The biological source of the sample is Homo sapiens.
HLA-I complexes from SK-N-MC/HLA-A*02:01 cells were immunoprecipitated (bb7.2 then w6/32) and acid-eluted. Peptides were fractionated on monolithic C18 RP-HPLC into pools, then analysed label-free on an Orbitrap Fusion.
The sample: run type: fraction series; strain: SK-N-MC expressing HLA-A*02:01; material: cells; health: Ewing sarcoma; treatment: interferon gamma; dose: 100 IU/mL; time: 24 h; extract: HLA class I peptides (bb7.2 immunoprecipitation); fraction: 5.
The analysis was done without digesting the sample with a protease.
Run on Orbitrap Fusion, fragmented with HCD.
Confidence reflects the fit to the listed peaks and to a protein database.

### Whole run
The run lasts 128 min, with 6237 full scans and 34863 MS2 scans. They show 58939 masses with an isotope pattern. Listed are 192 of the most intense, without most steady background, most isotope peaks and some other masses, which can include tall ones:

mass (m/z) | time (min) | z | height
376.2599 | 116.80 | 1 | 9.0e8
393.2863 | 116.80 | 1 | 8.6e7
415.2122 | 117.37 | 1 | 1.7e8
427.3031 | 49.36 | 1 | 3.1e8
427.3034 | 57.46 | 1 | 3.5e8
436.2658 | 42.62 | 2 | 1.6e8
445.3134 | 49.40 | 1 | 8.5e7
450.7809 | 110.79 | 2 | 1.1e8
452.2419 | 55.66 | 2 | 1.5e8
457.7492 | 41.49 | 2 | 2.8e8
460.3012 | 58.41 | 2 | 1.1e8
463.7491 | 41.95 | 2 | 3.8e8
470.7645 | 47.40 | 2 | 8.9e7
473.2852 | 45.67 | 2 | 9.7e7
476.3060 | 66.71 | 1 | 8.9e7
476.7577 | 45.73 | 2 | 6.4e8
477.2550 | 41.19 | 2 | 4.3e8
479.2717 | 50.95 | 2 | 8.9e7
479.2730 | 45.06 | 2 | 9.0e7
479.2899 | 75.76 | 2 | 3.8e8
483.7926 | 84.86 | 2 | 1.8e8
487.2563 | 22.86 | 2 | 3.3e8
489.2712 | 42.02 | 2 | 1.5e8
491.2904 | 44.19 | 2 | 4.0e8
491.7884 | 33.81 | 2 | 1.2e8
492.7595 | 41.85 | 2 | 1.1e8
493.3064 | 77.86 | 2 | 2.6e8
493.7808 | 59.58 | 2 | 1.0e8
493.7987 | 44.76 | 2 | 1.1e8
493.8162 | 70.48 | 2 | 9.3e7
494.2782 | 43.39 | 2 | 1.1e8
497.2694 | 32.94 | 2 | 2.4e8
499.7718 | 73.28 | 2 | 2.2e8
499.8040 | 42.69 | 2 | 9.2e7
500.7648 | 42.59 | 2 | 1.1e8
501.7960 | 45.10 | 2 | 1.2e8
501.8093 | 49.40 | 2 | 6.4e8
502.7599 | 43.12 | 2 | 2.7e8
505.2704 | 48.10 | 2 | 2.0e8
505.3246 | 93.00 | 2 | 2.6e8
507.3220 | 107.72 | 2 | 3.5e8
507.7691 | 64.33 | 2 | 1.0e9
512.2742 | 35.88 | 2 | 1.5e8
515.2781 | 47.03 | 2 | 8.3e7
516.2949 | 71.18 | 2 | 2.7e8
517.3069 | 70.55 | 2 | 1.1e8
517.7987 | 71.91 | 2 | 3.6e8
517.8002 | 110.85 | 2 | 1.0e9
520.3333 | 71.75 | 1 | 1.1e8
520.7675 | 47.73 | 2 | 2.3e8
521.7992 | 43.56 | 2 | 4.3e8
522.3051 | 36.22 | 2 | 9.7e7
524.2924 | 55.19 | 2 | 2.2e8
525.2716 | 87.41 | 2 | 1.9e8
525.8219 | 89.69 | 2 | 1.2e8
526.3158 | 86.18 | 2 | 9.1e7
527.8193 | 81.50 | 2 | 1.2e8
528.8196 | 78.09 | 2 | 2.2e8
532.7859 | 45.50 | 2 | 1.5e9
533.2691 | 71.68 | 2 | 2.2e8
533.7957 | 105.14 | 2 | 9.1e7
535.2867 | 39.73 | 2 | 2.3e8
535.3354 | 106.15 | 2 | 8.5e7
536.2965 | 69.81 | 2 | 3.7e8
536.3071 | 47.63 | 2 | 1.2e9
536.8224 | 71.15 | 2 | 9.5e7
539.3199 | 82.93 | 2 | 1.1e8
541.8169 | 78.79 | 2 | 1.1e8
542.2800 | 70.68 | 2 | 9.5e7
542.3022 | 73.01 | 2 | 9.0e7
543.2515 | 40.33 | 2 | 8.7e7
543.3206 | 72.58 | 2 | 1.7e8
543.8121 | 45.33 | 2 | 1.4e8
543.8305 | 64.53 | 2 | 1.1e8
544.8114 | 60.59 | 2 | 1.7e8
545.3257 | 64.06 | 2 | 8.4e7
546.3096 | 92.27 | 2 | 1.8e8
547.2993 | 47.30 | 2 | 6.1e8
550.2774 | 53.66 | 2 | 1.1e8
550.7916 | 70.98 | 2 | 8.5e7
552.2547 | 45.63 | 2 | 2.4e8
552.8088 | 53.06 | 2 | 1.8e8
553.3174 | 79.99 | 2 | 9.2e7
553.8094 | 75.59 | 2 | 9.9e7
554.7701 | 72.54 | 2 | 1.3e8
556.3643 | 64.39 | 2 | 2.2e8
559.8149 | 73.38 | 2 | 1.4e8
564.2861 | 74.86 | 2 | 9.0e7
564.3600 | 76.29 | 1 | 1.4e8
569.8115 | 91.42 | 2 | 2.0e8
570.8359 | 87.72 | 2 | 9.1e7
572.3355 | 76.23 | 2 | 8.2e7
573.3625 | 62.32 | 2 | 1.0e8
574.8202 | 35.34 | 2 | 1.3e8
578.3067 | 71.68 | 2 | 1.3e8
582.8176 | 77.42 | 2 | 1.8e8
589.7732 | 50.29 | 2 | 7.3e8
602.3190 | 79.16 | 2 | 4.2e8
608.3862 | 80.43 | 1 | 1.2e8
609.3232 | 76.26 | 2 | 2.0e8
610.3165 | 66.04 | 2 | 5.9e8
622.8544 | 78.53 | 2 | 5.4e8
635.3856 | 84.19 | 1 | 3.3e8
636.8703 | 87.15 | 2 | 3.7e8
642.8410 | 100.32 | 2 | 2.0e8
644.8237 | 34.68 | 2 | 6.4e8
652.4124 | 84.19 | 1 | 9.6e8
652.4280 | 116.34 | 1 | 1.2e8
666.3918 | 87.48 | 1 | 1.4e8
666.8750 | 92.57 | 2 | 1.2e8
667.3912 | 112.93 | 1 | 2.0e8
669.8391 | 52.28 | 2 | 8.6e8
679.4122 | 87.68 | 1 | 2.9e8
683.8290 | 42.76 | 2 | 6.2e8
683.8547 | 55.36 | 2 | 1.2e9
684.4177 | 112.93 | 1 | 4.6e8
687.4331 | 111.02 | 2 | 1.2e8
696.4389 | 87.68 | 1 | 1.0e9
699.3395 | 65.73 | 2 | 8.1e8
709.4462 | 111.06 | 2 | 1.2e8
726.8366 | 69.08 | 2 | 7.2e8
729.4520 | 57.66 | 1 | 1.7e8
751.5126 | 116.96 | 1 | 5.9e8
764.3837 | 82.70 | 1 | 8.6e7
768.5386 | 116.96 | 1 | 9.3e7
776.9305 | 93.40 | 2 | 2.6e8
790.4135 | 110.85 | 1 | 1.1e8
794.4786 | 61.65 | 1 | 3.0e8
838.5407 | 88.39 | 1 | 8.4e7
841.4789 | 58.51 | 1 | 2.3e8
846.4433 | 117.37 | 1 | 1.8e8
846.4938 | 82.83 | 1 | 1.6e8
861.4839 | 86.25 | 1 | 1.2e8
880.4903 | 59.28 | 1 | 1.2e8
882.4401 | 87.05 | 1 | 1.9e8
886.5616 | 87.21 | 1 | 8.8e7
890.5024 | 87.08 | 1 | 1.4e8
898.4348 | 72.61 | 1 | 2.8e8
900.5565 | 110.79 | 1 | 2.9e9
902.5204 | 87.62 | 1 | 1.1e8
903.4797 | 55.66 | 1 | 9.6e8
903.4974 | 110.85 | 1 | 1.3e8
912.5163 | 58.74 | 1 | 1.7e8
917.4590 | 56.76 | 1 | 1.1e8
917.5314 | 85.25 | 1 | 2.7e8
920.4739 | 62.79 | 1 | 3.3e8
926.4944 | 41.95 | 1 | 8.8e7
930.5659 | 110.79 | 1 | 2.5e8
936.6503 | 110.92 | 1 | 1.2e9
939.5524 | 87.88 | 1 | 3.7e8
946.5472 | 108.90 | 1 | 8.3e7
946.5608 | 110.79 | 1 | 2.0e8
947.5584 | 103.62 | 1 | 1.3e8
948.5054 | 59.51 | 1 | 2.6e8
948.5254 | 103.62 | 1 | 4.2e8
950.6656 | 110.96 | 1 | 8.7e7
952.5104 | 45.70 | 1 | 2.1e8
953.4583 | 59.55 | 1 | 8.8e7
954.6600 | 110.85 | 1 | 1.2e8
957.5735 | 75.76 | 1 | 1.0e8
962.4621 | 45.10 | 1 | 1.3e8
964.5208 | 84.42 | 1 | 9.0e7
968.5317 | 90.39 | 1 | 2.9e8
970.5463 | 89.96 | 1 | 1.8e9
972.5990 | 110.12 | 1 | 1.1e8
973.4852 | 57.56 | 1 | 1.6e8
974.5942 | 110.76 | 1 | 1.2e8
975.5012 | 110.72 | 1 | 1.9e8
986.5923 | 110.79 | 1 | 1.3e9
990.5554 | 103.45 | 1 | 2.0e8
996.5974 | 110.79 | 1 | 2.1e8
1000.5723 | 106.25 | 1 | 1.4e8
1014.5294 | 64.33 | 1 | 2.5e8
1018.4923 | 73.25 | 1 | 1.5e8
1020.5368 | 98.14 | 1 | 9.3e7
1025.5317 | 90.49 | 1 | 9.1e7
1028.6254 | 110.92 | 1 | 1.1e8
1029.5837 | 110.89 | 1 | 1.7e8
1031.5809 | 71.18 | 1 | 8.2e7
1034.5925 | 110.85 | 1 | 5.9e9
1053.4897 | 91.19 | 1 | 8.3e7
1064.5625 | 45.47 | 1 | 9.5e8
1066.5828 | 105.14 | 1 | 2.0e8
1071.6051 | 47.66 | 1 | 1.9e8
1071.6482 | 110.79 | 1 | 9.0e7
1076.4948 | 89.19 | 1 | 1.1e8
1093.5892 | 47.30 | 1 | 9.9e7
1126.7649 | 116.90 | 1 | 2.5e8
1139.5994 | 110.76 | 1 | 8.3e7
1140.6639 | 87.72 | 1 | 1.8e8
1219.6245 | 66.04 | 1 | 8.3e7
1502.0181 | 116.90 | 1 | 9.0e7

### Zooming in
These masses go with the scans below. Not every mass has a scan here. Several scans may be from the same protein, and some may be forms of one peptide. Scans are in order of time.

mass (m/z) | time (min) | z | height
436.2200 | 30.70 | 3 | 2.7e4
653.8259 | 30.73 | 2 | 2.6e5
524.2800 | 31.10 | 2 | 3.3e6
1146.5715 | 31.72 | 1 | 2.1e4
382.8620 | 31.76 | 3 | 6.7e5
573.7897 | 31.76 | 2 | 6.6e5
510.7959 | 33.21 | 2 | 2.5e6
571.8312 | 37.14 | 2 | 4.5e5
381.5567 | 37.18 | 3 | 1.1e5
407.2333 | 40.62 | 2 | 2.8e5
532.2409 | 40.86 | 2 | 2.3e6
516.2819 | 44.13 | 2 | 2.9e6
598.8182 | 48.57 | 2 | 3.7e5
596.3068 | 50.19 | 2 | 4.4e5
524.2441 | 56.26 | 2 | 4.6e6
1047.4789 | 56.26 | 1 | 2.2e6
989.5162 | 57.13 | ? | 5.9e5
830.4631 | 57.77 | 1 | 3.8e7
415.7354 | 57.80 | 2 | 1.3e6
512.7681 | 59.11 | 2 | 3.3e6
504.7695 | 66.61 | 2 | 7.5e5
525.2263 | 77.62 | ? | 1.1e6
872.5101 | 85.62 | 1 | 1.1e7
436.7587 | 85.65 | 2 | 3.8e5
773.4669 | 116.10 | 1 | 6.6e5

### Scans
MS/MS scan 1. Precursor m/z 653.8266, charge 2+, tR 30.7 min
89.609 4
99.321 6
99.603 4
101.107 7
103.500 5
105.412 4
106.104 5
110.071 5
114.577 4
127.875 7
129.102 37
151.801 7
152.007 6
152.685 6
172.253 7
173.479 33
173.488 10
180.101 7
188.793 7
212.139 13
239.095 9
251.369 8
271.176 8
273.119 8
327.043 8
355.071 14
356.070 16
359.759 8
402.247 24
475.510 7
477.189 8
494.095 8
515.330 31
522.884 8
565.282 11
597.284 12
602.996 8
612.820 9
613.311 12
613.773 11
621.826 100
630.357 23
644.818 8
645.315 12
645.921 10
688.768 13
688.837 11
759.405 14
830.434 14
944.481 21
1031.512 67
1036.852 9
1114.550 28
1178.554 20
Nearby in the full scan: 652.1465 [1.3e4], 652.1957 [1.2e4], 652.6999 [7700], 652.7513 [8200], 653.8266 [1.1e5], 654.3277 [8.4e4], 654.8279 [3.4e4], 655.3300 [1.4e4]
Assigned peaks: 402.247 = y3 +NRL | 515.330 = y4 +L | 630.357 = y5 +D | 759.405 = y6 +E | 830.434 = y7 +A | 944.481 = y8 +N | 1031.512 = y9 +S | 1178.554 = y10 +M(ox) | 271.176 = y2-NH3 | 1114.550 = y10-CH4SO | 212.139 = b2-CH4SO | 101.107 = a1 | 621.826 = precursor-CH4SO 2+ | 644.818 = precursor-H2O 2+ | 645.315 = precursor-NH3 2+ | 273.119 = int SNA
Shortlist:
* KM(ox)SNAEDLNRL 99%
From: MAU2 chromatid cohesion factor homolog (MAU2, Q9Y6X3)

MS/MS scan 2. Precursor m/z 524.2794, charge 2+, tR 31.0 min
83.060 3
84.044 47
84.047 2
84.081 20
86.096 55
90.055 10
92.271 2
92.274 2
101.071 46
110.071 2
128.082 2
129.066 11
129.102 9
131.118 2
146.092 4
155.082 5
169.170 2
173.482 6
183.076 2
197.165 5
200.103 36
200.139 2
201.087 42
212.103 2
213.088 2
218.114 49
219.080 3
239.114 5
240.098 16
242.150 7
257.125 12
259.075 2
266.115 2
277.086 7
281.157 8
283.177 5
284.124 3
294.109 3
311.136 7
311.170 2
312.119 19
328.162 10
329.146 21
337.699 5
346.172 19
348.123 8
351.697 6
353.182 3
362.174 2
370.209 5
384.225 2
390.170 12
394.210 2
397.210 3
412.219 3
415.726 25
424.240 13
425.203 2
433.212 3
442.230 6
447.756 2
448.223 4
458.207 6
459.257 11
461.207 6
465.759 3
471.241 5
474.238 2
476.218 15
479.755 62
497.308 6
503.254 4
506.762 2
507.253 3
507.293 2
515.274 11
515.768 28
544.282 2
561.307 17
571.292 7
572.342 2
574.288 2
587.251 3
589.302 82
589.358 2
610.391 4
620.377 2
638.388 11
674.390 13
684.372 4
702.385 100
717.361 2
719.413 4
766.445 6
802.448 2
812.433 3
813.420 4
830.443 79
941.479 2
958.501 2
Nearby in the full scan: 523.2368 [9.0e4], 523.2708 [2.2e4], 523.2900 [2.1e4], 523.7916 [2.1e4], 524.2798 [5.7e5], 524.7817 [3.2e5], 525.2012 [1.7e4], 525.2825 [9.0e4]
Assigned peaks: 90.055 = y1 +A | 218.114 = y2 +Q | 346.172 = y3 +Q | 459.257 = y4 +I | 572.342 = y5 +I | 200.139 = b2 +KA | 476.218 = b4 +M(ox)E | 589.302 = b5 +I | 702.385 = b6 +I | 351.697 = b6 2+ | 830.443 = b7 +Q | 415.726 = b7 2+ | 958.501 = b8 +Q | 479.755 = b8 2+ | 200.103 = y2-H2O | 201.087 = y2-NH3 | 328.162 = y3-H2O | 329.146 = y3-NH3 | 442.230 = y4-NH3 | 283.177 = b3-CH4SO | 412.219 = b4-CH4SO | 458.207 = b4-H2O | 571.292 = b5-H2O | 638.388 = b6-CH4SO | 684.372 = b6-H2O | 766.445 = b7-CH4SO | 812.433 = b7-H2O | 813.420 = b7-NH3 | 941.479 = b8-NH3 | 471.241 = b8-NH3 2+ | 448.223 = a4 | 561.307 = a5 | 674.390 = a6 | 802.448 = a7 | 515.274 = precursor-H2O 2+ | 515.768 = precursor-NH3 2+ | 219.080 = int AM(ox) | 242.150 = int IQ | 257.125 = int QQ | 259.075 = int M(ox)E-H2O | 277.086 = int M(ox)E | 348.123 = int AM(ox)E | 370.209 = int IQQ | 390.170 = int M(ox)EI | 461.207 = int AM(ox)EI | 503.254 = int M(ox)EII | 84.044 = immonium E-H2O | 84.081 = immonium K-NH3 | 86.096 = immonium L/I | 101.071 = immonium Q
Shortlist:
* KAM(ox)EIIQQA 99%
From: Interferon-induced GTP-binding protein Mx2 (MX2, P20592)

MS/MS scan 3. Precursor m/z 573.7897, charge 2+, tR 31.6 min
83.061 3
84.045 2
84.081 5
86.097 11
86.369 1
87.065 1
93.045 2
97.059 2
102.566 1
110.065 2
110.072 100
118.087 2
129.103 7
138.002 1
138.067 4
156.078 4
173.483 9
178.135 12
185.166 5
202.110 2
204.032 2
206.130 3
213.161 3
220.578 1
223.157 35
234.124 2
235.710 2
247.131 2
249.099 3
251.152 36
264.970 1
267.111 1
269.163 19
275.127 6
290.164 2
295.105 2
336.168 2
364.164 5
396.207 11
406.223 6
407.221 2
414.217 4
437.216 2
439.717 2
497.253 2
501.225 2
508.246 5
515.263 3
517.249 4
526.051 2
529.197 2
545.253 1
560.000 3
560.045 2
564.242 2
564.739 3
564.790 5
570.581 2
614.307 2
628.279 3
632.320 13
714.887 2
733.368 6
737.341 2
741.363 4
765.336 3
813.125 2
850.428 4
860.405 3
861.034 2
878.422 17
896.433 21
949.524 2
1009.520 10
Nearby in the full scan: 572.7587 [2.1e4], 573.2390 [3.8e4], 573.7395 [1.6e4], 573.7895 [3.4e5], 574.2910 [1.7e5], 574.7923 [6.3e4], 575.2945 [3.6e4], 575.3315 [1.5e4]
Assigned peaks: 269.163 = y2 +HL | 406.223 = y3 +H | 632.320 = y5 +PE | 733.368 = y6 +T | 896.433 = y7 +Y | 1009.520 = y8 +L | 251.152 = b2 +HL | 414.217 = b3 +Y | 515.263 = b4 +T | 741.363 = b6 +PE | 878.422 = b7 +H | 439.717 = b7 2+ | 508.246 = b8 2+ +H | 614.307 = y5-H2O | 396.207 = b3-H2O | 497.253 = b4-H2O | 860.405 = b7-H2O | 223.157 = a2 | 850.428 = a7 | 564.790 = precursor-H2O 2+ | 247.131 = int HH-CO | 249.099 = int EH-H2O | 267.111 = int EH | 275.127 = int HH | 364.164 = int PEH | 501.225 = int PEHH | 84.045 = immonium E-H2O | 86.097 = immonium L/I | 110.072 = immonium H
Shortlist:
* HLYTPEHHL 99%
From: TELO2-interacting protein 2 (TTI2, Q6NXR4)

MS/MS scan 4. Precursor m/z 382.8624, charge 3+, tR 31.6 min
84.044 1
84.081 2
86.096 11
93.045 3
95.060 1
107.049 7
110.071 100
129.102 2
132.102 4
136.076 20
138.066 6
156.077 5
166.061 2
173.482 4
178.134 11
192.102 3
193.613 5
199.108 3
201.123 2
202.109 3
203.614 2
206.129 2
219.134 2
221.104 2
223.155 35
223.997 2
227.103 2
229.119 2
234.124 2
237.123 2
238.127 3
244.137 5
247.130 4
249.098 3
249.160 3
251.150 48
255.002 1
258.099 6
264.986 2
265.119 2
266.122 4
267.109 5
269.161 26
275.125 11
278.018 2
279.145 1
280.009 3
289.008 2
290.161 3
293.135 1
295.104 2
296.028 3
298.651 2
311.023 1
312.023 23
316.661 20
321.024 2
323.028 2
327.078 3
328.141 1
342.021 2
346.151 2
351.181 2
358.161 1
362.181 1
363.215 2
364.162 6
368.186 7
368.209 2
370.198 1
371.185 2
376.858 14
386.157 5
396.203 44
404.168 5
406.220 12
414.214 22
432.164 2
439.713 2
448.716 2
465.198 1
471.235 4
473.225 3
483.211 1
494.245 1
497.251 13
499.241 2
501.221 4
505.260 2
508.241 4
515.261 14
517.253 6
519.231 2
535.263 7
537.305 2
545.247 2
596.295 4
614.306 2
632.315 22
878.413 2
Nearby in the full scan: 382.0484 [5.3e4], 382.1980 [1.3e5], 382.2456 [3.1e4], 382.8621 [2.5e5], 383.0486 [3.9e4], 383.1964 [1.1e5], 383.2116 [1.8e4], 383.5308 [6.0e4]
Same neutral mass as scan 3, at another charge and at about the same time. Shared peaks include that scan's b3, b4, b7, b7 2+, b8 2+, y2, y3 and y5.
Assigned peaks: 132.102 = y1 +L | 269.161 = y2 +H | 406.220 = y3 +H | 203.614 = y3 2+ | 535.263 = y4 +E | 632.315 = y5 +P | 316.661 = y5 2+ | 448.716 = y7 2+ +YT | 505.260 = y8 2+ +L | 251.150 = b2 +HL | 414.214 = b3 +Y | 515.261 = b4 +T | 371.185 = b6 2+ +PE | 878.413 = b7 +H | 439.713 = b7 2+ | 508.241 = b8 2+ +H | 517.253 = y4-H2O | 614.306 = y5-H2O | 396.203 = b3-H2O | 497.251 = b4-H2O | 499.241 = b8-H2O 2+ | 223.155 = a2 | 376.858 = precursor-H2O 3+ | 199.108 = int TP | 227.103 = int PE | 237.123 = int YT-CO | 247.130 = int HH-CO | 249.098 = int EH-H2O | 265.119 = int YT | 267.109 = int EH | 275.125 = int HH | 346.151 = int PEH-H2O | 364.162 = int PEH | 386.157 = int EHH-H2O | 404.168 = int EHH | 501.221 = int PEHH | 84.044 = immonium E-H2O | 86.096 = immonium L/I | 110.071 = immonium H | 136.076 = immonium Y
Shortlist:
* HLYTPEHHL 99%
From: TELO2-interacting protein 2 (TTI2, Q6NXR4)

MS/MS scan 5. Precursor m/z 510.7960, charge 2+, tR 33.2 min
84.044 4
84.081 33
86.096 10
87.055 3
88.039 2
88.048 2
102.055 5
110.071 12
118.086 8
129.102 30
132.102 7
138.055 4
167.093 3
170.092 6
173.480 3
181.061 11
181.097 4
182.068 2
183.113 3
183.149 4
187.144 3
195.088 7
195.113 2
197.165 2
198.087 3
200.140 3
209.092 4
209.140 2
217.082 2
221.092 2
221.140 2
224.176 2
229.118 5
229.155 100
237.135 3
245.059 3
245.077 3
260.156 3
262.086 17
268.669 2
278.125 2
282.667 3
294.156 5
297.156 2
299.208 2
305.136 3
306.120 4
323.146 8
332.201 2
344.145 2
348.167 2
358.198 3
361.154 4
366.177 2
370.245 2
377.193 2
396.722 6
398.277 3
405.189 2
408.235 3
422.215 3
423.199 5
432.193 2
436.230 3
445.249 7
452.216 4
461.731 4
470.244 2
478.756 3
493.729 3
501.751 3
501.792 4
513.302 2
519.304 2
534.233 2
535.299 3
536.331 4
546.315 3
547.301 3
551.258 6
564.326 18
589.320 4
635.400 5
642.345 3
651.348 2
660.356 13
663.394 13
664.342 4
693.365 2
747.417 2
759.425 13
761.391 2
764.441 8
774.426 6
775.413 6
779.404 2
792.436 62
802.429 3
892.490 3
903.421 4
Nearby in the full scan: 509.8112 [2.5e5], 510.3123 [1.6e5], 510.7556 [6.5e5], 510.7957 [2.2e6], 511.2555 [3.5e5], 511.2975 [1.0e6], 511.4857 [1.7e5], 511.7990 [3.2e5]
Assigned peaks: 132.102 = y1 +L | 229.155 = y2 +P | 358.198 = y3 +E | 651.348 = y6 +GHV | 779.404 = y7 +Q | 892.490 = y8 +L | 370.245 = b3 +KLQ | 564.326 = b5 +GH | 282.667 = b5 2+ | 663.394 = b6 +V | 332.201 = b6 2+ | 792.436 = b7 +E | 396.722 = b7 2+ | 445.249 = b8 2+ +P | 761.391 = y7-H2O | 224.176 = b2-H2O | 546.315 = b5-H2O | 547.301 = b5-NH3 | 774.426 = b7-H2O | 775.413 = b7-NH3 | 536.331 = a5 | 635.400 = a6 | 764.441 = a7 | 501.792 = precursor-H2O 2+ | 167.093 = int GH-CO | 195.088 = int GH | 209.140 = int HV-CO | 229.118 = int VE | 237.135 = int HV | 294.156 = int GHV | 323.146 = int QGH | 348.167 = int HVE-H2O | 366.177 = int HVE | 422.215 = int QGHV | 423.199 = int GHVE | 436.230 = int LQGH | 84.044 = immonium E-H2O | 84.081 = immonium K-NH3 | 86.096 = immonium L/I | 102.055 = immonium E | 110.071 = immonium H
Shortlist:
* KLQGHVEPL 99%
From: E3 ubiquitin-protein ligase TRIM41 (TRIM41, Q8WV44)

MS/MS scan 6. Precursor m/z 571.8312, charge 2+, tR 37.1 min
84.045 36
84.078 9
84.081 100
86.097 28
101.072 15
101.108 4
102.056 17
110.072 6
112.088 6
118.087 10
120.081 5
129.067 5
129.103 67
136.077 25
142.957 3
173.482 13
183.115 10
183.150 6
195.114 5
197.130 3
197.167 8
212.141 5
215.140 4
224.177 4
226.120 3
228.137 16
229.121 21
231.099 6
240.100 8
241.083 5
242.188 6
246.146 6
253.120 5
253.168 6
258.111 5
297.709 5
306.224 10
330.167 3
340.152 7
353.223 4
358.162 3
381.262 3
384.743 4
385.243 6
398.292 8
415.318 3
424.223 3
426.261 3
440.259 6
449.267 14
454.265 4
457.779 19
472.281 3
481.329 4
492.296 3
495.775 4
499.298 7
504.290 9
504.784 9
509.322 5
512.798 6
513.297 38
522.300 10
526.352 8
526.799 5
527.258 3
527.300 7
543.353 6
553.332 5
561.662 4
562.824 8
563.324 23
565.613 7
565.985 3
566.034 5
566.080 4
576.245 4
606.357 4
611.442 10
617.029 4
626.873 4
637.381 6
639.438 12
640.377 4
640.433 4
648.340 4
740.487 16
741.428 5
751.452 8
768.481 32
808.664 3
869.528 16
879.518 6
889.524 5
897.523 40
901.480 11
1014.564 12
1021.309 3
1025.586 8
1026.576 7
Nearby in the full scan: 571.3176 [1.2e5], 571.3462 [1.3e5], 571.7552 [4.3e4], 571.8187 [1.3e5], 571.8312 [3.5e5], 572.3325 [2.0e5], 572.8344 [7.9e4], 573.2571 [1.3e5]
Assigned peaks: 118.087 = y1 +V | 246.146 = y2 +Q | 901.480 = y7 | 1014.564 = y8 +L | 242.188 = b2 +KL | 398.292 = b3 +R | 526.352 = b4 +Q | 639.438 = b5 +L | 768.481 = b6 +E | 384.743 = b6 2+ | 897.523 = b7 +E | 449.267 = b7 2+ | 1025.586 = b8 +Q | 513.297 = b8 2+ | 228.137 = y2-H2O | 229.121 = y2-NH3 | 358.162 = y3-NH3 | 224.177 = b2-H2O | 381.262 = b3-NH3 | 509.322 = b4-NH3 | 751.452 = b6-NH3 | 879.518 = b7-H2O | 440.259 = b7-H2O 2+ | 504.290 = b8-H2O 2+ | 504.784 = b8-NH3 2+ | 101.108 = a1 | 611.442 = a5 | 740.487 = a6 | 869.528 = a7 | 562.824 = precursor-H2O 2+ | 563.324 = precursor-NH3 2+ | 527.300 = int RQLE | 84.045 = immonium E-H2O | 84.081 = immonium K-NH3 | 86.097 = immonium L/I | 101.072 = immonium Q | 102.056 = immonium E | 112.088 = immonium R-NH3
Shortlist:
* KLRQLEEQV 99%
From: KN motif and ankyrin repeat domain-containing protein 2 (KANK2, Q63ZY3)

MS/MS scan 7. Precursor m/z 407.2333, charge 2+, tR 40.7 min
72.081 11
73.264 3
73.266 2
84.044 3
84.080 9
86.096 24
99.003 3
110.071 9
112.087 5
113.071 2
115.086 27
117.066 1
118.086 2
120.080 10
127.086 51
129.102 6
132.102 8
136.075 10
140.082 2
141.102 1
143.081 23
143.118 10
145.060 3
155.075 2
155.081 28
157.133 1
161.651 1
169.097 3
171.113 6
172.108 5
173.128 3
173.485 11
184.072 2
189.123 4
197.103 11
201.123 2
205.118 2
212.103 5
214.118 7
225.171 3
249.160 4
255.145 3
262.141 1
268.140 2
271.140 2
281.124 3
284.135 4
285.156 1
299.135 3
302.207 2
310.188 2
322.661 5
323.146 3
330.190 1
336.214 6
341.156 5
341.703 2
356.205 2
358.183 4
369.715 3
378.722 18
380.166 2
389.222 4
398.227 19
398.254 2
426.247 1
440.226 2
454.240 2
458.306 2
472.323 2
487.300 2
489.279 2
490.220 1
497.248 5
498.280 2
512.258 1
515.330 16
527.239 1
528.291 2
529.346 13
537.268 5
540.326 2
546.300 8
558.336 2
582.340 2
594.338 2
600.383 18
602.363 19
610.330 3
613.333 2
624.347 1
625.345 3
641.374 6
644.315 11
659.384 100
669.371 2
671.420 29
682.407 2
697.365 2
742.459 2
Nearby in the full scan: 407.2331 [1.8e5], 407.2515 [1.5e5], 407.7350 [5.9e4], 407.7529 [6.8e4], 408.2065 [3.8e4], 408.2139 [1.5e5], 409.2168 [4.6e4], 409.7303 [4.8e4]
Assigned peaks: 132.102 = y1 +L | 189.123 = y2 +G | 302.207 = y3 +L | 458.306 = y4 +R | 515.330 = y5 +G | 602.363 = y6 +S | 659.384 = y7 +G | 378.722 = y8 2+ +P | 155.081 = b2 +GP | 212.103 = b3 +G | 299.135 = b4 +S | 512.258 = b6 +GR | 625.345 = b7 +L | 171.113 = y2-H2O | 641.374 = y7-H2O | 369.715 = y8-H2O 2+ | 281.124 = b4-H2O | 127.086 = a2 | 271.140 = a4 | 398.227 = precursor-H2O 2+ | 117.066 = int GS-CO | 145.060 = int GS | 358.183 = int GSGR | 86.096 = immonium L/I | 112.087 = immonium R-NH3
Shortlist:
* GPGSGRLGL 99%
From: Ankyrin repeat domain-containing protein 63 (ANKRD63, C9JTQ0)

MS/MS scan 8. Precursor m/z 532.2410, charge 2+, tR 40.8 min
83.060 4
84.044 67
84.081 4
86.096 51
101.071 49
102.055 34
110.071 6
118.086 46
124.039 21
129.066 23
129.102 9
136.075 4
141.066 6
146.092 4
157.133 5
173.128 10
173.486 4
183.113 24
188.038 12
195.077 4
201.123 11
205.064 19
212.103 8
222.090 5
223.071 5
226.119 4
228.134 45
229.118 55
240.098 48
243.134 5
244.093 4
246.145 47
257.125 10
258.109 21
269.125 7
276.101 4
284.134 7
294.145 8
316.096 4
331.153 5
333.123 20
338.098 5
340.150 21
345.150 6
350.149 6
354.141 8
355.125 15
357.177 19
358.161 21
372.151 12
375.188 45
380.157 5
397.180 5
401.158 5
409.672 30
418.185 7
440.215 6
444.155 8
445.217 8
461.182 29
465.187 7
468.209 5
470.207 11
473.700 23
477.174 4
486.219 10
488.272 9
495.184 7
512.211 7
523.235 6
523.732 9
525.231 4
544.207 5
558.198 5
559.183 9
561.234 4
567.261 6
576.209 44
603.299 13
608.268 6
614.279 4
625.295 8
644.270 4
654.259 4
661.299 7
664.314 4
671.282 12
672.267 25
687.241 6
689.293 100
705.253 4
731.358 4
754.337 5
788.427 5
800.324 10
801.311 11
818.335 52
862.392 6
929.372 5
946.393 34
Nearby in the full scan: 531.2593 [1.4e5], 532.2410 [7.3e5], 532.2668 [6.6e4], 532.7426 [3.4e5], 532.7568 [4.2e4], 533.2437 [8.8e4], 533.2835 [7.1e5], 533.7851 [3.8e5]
Assigned peaks: 118.086 = y1 +V | 246.145 = y2 +Q | 375.188 = y3 +E | 488.272 = y4 +I | 603.299 = y5 +D | 731.358 = y6 +Q | 205.064 = b2 +GM(ox) | 333.123 = b3 +Q | 461.182 = b4 +Q | 576.209 = b5 +D | 689.293 = b6 +I | 818.335 = b7 +E | 946.393 = b8 +Q | 228.134 = y2-H2O | 229.118 = y2-NH3 | 357.177 = y3-H2O | 358.161 = y3-NH3 | 141.066 = b2-CH4SO | 269.125 = b3-CH4SO | 316.096 = b3-NH3 | 397.180 = b4-CH4SO | 444.155 = b4-NH3 | 512.211 = b5-CH4SO | 558.198 = b5-H2O | 559.183 = b5-NH3 | 625.295 = b6-CH4SO | 671.282 = b6-H2O | 672.267 = b6-NH3 | 754.337 = b7-CH4SO | 800.324 = b7-H2O | 801.311 = b7-NH3 | 929.372 = b8-NH3 | 661.299 = a6 | 523.235 = precursor-H2O 2+ | 523.732 = precursor-NH3 2+ | 240.098 = int EQ-H2O | 243.134 = int IE | 244.093 = int QD | 257.125 = int QQ | 258.109 = int EQ | 276.101 = int M(ox)Q | 372.151 = int QQD | 486.219 = int QDIE | 84.044 = immonium E-H2O | 86.096 = immonium L/I | 101.071 = immonium Q | 102.055 = immonium E
Shortlist:
* GM(ox)QQDIEQV 99%
From: Nuclear factor erythroid 2-related factor 2 (NFE2L2, Q16236)

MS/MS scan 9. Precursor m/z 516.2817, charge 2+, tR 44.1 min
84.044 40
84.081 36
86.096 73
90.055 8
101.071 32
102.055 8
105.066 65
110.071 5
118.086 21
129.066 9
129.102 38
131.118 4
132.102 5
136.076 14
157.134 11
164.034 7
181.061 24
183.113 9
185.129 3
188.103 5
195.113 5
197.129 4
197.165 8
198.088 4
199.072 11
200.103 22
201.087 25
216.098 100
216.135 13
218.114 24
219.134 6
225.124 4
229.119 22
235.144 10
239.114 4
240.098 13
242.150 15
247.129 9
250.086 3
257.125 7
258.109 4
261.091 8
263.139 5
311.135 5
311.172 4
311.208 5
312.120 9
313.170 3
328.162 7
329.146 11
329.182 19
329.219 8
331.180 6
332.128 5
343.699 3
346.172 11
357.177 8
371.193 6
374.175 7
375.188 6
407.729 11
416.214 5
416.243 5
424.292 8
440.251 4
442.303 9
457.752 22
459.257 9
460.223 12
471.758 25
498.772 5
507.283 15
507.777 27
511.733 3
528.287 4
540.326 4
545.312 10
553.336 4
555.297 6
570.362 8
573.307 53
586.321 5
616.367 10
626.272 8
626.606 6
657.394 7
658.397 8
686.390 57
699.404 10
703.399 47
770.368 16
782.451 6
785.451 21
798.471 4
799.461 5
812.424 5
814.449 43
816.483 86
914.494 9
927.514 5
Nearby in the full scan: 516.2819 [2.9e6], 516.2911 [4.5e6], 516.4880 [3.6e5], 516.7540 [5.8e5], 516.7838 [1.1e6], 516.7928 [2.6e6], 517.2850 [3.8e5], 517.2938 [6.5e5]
Against scan 2, this peptide measures about 16.00 Da lighter. Shared peaks include scan 2's y1, y2, y3 and y4. Moved by the same mass, divided by the ion's charge: scan 2's b4 to 460.223, b5 to 573.307, b6 to 686.390, b6 2+ to 343.699, b7 to 814.449.
Assigned peaks: 90.055 = y1 +A | 218.114 = y2 +Q | 346.172 = y3 +Q | 459.257 = y4 +I | 331.180 = b3 +KAM | 460.223 = b4 +E | 573.307 = b5 +I | 686.390 = b6 +I | 343.699 = b6 2+ | 814.449 = b7 +Q | 407.729 = b7 2+ | 471.758 = b8 2+ +Q | 200.103 = y2-H2O | 201.087 = y2-NH3 | 328.162 = y3-H2O | 329.146 = y3-NH3 | 183.113 = b2-NH3 | 313.170 = b3-H2O | 555.297 = b5-H2O | 545.312 = a5 | 658.397 = a6 | 332.128 = int AME | 374.175 = int MEI | 84.044 = immonium E-H2O | 84.081 = immonium K-NH3 | 86.096 = immonium L/I | 101.071 = immonium Q | 102.055 = immonium E
Shortlist:
* KAMEIIQQA 99%
From: Interferon-induced GTP-binding protein Mx2 (MX2, P20592)
Likely interfering peptide: SQLSKLQEV (2+, m/z 516.29): 118.086 = y1 | 216.098 = b2 | 247.129 = y2 | 329.182 = b3 | 375.188 = y3 | 416.214 = b4 | 616.367 = y5 | 657.394 = b6 | 703.399 = y6 | 785.451 = b7 | 816.483 = y7 | 914.494 = b8

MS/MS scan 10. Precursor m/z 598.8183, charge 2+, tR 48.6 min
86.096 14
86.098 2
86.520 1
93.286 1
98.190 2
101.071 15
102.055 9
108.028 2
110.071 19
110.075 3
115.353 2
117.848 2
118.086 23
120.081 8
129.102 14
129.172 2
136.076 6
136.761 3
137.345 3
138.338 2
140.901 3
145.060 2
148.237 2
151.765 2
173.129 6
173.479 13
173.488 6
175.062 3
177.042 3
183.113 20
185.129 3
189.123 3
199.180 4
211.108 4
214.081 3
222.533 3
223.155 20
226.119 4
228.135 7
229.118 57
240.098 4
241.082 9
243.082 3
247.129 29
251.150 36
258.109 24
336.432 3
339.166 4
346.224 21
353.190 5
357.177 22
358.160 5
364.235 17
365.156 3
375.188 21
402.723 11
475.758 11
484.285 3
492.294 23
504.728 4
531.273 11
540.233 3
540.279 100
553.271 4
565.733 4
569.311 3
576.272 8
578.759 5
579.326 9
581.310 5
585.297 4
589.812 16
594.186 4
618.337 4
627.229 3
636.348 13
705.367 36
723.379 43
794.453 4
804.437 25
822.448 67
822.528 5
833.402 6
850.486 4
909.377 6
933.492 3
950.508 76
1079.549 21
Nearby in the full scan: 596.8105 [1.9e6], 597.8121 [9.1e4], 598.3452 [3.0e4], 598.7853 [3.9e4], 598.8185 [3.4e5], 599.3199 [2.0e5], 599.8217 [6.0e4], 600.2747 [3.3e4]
Assigned peaks: 118.086 = y1 +V | 247.129 = y2 +E | 375.188 = y3 +Q | 833.402 = y8 | 251.150 = b2 +HL | 364.235 = b3 +L | 492.294 = b4 +Q | 579.326 = b5 +S | 636.348 = b6 +G | 723.379 = b7 +S | 822.448 = b8 +V | 950.508 = b9 +Q | 475.758 = b9 2+ | 1079.549 = b10 +E | 540.279 = b10 2+ | 229.118 = y2-H2O | 357.177 = y3-H2O | 358.160 = y3-NH3 | 346.224 = b3-H2O | 618.337 = b6-H2O | 705.367 = b7-H2O | 353.190 = b7-H2O 2+ | 804.437 = b8-H2O | 402.723 = b8-H2O 2+ | 531.273 = b10-H2O 2+ | 223.155 = a2 | 794.453 = a8 | 589.812 = precursor-H2O 2+ | 145.060 = int SG | 228.135 = int VQ | 240.098 = int QE-H2O | 258.109 = int QE | 86.096 = immonium L/I | 101.071 = immonium Q | 102.055 = immonium E | 110.071 = immonium H
Shortlist:
* HLLQSGSVQEV 99%
From: Centrosomal protein of 152 kDa (CEP152, O94986)

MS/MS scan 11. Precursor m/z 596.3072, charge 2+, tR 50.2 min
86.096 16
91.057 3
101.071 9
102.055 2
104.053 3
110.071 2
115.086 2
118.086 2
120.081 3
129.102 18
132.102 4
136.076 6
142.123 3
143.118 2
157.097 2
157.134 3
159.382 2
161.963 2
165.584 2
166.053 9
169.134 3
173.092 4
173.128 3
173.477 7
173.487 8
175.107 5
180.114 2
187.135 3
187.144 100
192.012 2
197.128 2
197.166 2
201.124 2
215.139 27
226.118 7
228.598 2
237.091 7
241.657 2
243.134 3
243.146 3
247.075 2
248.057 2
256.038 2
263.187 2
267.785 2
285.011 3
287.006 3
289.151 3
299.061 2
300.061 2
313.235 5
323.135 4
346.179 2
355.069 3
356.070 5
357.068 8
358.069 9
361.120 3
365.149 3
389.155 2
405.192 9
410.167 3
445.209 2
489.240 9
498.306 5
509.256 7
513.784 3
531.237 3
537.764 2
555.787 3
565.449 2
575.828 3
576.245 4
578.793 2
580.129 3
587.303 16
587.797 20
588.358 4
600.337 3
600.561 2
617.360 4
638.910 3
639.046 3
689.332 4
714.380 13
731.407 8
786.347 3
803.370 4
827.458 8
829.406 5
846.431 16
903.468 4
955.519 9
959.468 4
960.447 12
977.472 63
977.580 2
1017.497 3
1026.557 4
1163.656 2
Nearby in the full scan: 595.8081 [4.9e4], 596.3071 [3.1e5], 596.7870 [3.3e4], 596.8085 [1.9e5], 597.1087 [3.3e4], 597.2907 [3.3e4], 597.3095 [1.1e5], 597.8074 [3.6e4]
Assigned peaks: 118.086 = y1 +V | 175.107 = y2 +G | 289.151 = y3 +N | 617.360 = y6 +KSL | 731.407 = y7 +N | 846.431 = y8 +D | 977.472 = y9 +M | 489.240 = y9 2+ | 215.139 = b2 +TI | 346.179 = b3 +M | 903.468 = b8 | 1017.497 = b9 +N | 509.256 = b9 2+ | 537.764 = b10 2+ +G | 157.097 = y2-H2O | 600.337 = y6-NH3 | 714.380 = y7-NH3 | 829.406 = y8-NH3 | 959.468 = y9-H2O | 960.447 = y9-NH3 | 197.128 = b2-H2O | 187.144 = a2 | 587.303 = precursor-H2O 2+ | 587.797 = precursor-NH3 2+ | 173.128 = int SL-CO | 201.124 = int SL | 243.146 = int NK | 247.075 = int MD | 361.120 = int MDN | 86.096 = immonium L/I | 104.053 = immonium M
Shortlist:
* TIMDNKSLNGV 99%
From: E3 ubiquitin-protein ligase RNF8 (RNF8, O76064)

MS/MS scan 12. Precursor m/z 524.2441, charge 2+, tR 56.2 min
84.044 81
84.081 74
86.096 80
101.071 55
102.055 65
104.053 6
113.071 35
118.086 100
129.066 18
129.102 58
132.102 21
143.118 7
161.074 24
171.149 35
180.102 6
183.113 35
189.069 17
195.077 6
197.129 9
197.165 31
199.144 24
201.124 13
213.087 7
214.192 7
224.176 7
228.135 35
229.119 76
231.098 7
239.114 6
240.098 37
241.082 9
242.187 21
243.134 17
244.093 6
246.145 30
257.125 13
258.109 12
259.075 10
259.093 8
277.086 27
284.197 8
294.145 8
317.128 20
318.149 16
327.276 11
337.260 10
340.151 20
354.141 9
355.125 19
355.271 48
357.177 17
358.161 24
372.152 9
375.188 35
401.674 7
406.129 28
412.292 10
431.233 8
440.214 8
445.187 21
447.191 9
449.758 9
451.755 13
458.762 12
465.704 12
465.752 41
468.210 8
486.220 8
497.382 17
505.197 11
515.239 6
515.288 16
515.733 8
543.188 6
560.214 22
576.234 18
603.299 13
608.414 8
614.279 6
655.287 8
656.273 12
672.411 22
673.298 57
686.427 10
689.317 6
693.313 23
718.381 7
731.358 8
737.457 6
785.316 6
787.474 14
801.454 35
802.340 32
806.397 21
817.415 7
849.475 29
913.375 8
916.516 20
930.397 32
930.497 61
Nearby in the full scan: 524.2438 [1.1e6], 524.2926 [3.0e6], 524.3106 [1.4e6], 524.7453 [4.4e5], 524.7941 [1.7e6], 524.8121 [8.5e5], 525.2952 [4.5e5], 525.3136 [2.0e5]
Compared with scan 8, this peptide measures about 15.99 Da lighter. The peaks in common include scan 8's y1, y2, y3, y5 and y6. Moved by the same mass: that scan's b2 to 189.069, b3 to 317.128, b4 to 445.187, b5 to 560.214, b6 to 673.298.
Assigned peaks: 118.086 = y1 +V | 246.145 = y2 +Q | 375.188 = y3 +E | 603.299 = y5 +DI | 731.358 = y6 +Q | 189.069 = b2 +GM | 317.128 = b3 +Q | 445.187 = b4 +Q | 560.214 = b5 +D | 673.298 = b6 +I | 802.340 = b7 +E | 930.397 = b8 +Q | 228.135 = y2-H2O | 229.119 = y2-NH3 | 357.177 = y3-H2O | 358.161 = y3-NH3 | 543.188 = b5-NH3 | 655.287 = b6-H2O | 656.273 = b6-NH3 | 785.316 = b7-NH3 | 913.375 = b8-NH3 | 161.074 = a2 | 515.239 = precursor-H2O 2+ | 515.733 = precursor-NH3 2+ | 372.152 = int QQD | 486.220 = int QDIE | 84.044 = immonium E-H2O | 86.096 = immonium L/I | 101.071 = immonium Q | 102.055 = immonium E | 104.053 = immonium M
Shortlist:
* GMQQDIEQV 99%
From: Nuclear factor erythroid 2-related factor 2 (NFE2L2, Q16236)
Likely interfering peptide: KIIGIM(ox)EEV (2+, m/z 524.29): 242.187 = b2 | 355.271 = b3 | 412.292 = b4 | 672.411 = b6 | 693.313 = y6 | 801.454 = b7 | 806.397 = y7 | 930.497 = b8

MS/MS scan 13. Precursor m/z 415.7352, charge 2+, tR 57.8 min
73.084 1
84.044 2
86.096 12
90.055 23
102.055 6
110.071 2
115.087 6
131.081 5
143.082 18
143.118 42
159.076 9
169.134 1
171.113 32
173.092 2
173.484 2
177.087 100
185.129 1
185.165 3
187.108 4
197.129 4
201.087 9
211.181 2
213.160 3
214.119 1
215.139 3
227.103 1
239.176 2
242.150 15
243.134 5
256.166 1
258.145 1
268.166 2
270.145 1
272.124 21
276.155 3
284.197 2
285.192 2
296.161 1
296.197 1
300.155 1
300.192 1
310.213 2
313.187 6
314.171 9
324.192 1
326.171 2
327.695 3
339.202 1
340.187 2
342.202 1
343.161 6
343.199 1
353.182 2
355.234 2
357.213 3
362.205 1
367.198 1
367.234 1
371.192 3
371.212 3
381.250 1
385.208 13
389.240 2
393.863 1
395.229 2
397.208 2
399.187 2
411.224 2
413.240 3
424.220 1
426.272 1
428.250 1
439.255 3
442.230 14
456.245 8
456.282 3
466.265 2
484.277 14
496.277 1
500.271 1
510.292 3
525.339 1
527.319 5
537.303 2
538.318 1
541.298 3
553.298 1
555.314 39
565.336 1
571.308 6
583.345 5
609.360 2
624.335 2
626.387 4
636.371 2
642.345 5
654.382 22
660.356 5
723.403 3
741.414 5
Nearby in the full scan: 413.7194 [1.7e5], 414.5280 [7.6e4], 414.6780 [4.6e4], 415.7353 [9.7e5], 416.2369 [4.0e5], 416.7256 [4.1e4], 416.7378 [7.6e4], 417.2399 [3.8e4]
Assigned peaks: 90.055 = y1 +A | 177.087 = y2 +S | 276.155 = y3 +V | 389.240 = y4 +L | 660.356 = y7 +AAE | 171.113 = b2 +AV | 242.150 = b3 +A | 313.187 = b4 +A | 442.230 = b5 +E | 555.314 = b6 +L | 654.382 = b7 +V | 741.414 = b8 +S | 159.076 = y2-H2O | 258.145 = y3-H2O | 500.271 = y5-H2O | 571.308 = y6-H2O | 642.345 = y7-H2O | 424.220 = b5-H2O | 537.303 = b6-H2O | 636.371 = b7-H2O | 723.403 = b8-H2O | 143.118 = a2 | 285.192 = a4 | 527.319 = a6 | 626.387 = a7 | 115.087 = int AA-CO | 143.082 = int AA | 173.092 = int AE-CO | 185.165 = int LV-CO | 187.108 = int VS | 201.087 = int AE | 213.160 = int LV | 215.139 = int EL-CO | 243.134 = int EL | 272.124 = int AAE | 296.161 = int AEL-H2O | 300.192 = int LVS | 314.171 = int AEL | 324.192 = int ELV-H2O | 342.202 = int ELV | 371.192 = int VAAE | 385.208 = int AAEL | 413.240 = int AELV | 84.044 = immonium E-H2O | 86.096 = immonium L/I | 102.055 = immonium E
Shortlist:
* AVAAELVSA 99%
From: Nuclear autoantigenic sperm protein (NASP, P49321)

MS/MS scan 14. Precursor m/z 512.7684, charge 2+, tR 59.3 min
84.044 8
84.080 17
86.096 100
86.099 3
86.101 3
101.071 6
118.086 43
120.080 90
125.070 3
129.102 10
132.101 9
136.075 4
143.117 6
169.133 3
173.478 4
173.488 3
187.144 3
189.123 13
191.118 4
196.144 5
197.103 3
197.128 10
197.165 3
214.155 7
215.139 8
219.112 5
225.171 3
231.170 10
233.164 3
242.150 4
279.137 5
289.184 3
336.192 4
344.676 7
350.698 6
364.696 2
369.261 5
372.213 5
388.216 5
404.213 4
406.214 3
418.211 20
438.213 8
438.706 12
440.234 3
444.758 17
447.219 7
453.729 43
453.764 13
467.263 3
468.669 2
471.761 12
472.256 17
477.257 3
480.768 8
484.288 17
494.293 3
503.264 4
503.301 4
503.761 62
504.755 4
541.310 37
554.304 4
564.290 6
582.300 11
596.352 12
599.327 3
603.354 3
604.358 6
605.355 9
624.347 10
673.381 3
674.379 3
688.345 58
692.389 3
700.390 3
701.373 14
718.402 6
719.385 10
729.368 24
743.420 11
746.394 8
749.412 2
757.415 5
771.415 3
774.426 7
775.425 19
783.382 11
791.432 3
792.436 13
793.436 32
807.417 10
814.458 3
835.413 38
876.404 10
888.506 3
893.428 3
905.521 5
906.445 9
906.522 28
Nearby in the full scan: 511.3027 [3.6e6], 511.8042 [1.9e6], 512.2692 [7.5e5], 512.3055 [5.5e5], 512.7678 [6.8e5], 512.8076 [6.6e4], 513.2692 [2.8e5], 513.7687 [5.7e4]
Assigned peaks: 132.101 = y1 +L | 279.137 = y2 +M(ox) | 783.382 = y7 | 242.150 = b2 +QL | 599.327 = b6 | 746.394 = b7 +F | 893.428 = b8 +M(ox) | 447.219 = b8 2+ | 215.139 = y2-CH4SO | 719.385 = y7-CH4SO | 582.300 = b6-NH3 | 729.368 = b7-NH3 | 364.696 = b7-H2O 2+ | 876.404 = b8-NH3 | 438.213 = b8-H2O 2+ | 438.706 = b8-NH3 2+ | 101.071 = a1 | 214.155 = a2 | 718.402 = a7 | 480.768 = precursor-CH4SO 2+ | 503.761 = precursor-H2O 2+ | 84.044 = immonium Q-NH3 | 86.096 = immonium L/I | 120.080 = immonium F
Shortlist:
* QLGRGSFM(ox)L 70%
From: COP9 signalosome complex subunit 5 (COPS5, Q92905), if the peptide is right
Likely interfering peptide: RIVDGM(ox)FAV (2+, m/z 512.27): 118.086 = y1 | 189.123 = y2 | 336.192 = y3 | 369.261 = b3 | 484.288 = b4 | 541.310 = b5 | 688.345 = b6 | 835.413 = b7 | 906.445 = b8

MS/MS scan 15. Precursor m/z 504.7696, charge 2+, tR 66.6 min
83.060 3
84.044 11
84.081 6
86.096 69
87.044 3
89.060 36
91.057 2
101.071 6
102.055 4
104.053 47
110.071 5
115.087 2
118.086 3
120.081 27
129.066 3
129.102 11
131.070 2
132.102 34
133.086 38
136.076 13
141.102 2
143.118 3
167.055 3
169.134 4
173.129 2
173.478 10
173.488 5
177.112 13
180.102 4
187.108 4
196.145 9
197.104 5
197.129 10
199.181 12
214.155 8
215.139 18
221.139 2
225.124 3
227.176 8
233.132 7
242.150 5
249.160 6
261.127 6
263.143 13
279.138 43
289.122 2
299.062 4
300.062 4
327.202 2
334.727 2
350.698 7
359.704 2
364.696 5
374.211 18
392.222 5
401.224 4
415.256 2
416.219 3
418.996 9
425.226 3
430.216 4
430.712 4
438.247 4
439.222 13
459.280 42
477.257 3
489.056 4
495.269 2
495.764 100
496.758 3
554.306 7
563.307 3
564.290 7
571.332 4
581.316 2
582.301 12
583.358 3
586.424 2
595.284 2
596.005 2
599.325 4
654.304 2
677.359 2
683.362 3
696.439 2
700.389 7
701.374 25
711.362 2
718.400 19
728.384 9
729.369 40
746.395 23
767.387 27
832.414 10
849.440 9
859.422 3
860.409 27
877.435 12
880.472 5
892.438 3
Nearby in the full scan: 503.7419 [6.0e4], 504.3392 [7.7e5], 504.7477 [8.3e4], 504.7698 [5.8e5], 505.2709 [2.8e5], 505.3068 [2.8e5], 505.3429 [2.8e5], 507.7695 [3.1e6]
Assigned peaks: 132.102 = y1 +L | 263.143 = y2 +M | 767.387 = y7 | 880.472 = y8 +L | 242.150 = b2 +QL | 599.325 = b6 | 746.395 = b7 +F | 877.435 = b8 +M | 439.222 = b8 2+ | 225.124 = b2-NH3 | 438.247 = b4-NH3 | 495.269 = b5-NH3 | 581.316 = b6-H2O | 582.301 = b6-NH3 | 728.384 = b7-H2O | 729.369 = b7-NH3 | 364.696 = b7-H2O 2+ | 859.422 = b8-H2O | 860.409 = b8-NH3 | 430.216 = b8-H2O 2+ | 430.712 = b8-NH3 2+ | 101.071 = a1 | 214.155 = a2 | 571.332 = a6 | 718.400 = a7 | 849.440 = a8 | 495.764 = precursor-H2O 2+ | 84.044 = immonium Q-NH3 | 86.096 = immonium L/I | 104.053 = immonium M | 120.081 = immonium F
Shortlist:
* QLGRGSFML 99%
From: COP9 signalosome complex subunit 5 (COPS5, Q92905)

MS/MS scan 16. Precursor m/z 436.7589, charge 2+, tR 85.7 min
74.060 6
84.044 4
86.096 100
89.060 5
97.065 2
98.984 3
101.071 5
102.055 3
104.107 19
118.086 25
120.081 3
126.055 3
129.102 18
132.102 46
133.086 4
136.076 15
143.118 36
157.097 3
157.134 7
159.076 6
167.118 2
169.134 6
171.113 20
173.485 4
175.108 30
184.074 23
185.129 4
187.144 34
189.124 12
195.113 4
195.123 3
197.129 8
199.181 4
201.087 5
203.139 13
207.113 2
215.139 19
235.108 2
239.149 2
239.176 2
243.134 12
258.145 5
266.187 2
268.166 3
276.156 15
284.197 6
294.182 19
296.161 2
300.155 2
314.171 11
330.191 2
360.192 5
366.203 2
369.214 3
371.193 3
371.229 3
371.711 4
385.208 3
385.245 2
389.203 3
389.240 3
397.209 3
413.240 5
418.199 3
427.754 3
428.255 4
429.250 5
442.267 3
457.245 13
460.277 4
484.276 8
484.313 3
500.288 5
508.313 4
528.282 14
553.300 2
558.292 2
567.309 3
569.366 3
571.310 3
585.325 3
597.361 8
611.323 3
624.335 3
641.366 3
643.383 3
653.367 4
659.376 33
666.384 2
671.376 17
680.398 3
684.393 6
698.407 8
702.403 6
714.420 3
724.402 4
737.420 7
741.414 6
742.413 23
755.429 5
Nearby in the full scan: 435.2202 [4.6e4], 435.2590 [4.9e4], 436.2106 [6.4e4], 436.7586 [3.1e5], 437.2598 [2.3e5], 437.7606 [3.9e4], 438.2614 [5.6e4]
Assigned peaks: 118.086 = y1 +V | 175.108 = y2 +G | 276.156 = y3 +T | 389.240 = y4 +L | 460.277 = y5 +A | 702.403 = y7 +LE | 171.113 = b2 +AV | 284.197 = b3 +L | 413.240 = b4 +E | 484.276 = b5 +A | 597.361 = b6 +L | 698.407 = b7 +T | 755.429 = b8 +G | 157.097 = y2-H2O | 258.145 = y3-H2O | 371.229 = y4-H2O | 442.267 = y5-H2O | 571.310 = y6-H2O | 684.393 = y7-H2O | 266.187 = b3-H2O | 680.398 = b7-H2O | 737.420 = b8-H2O | 143.118 = a2 | 385.245 = a4 | 569.366 = a6 | 427.754 = precursor-H2O 2+ | 296.161 = int LEA-H2O | 314.171 = int LEA | 74.060 = immonium T | 84.044 = immonium E-H2O | 86.096 = immonium L/I | 102.055 = immonium E
Shortlist:
* AVLEALTGV 99%
From: Importin-4 (IPO4, Q8TEX9)

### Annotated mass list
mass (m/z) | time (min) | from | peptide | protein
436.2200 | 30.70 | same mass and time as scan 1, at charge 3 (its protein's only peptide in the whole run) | KM(ox)SNAEDLNRL | MAU2 (rests on one peptide)
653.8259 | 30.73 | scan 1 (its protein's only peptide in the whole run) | KM(ox)SNAEDLNRL | MAU2 (rests on one peptide)
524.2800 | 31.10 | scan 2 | KAM(ox)EIIQQA | MX2
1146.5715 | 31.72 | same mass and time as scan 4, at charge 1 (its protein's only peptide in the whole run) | HLYTPEHHL | TTI2 (rests on one peptide)
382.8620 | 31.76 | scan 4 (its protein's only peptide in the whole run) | HLYTPEHHL | TTI2 (rests on one peptide)
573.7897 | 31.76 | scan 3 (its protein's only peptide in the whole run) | HLYTPEHHL | TTI2 (rests on one peptide)
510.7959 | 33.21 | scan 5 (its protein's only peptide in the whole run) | KLQGHVEPL | TRIM41 (rests on one peptide)
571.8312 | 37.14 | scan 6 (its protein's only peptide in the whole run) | KLRQLEEQV | KANK2 (rests on one peptide)
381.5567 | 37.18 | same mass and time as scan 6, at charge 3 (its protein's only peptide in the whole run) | KLRQLEEQV | KANK2 (rests on one peptide)
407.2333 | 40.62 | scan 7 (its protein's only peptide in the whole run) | GPGSGRLGL | ANKRD63 (rests on one peptide)
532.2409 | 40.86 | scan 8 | GM(ox)QQDIEQV | NFE2L2
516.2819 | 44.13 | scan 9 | KAMEIIQQA | MX2
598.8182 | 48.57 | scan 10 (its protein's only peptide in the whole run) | HLLQSGSVQEV | CEP152 (rests on one peptide)
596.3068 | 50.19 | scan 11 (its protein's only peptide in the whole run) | TIMDNKSLNGV | RNF8 (rests on one peptide)
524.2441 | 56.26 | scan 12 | GMQQDIEQV | NFE2L2
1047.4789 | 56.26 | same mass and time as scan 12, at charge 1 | GMQQDIEQV | NFE2L2
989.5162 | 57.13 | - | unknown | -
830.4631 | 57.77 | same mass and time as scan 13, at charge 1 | AVAAELVSA | NASP
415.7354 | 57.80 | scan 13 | AVAAELVSA | NASP
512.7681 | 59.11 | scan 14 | QLGRGSFM(ox)L (uncertain) | COPS5, if the peptide is right
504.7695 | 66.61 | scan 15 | QLGRGSFML | COPS5
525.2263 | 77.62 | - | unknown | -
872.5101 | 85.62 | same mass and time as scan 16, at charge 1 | AVLEALTGV | IPO4
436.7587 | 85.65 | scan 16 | AVLEALTGV | IPO4
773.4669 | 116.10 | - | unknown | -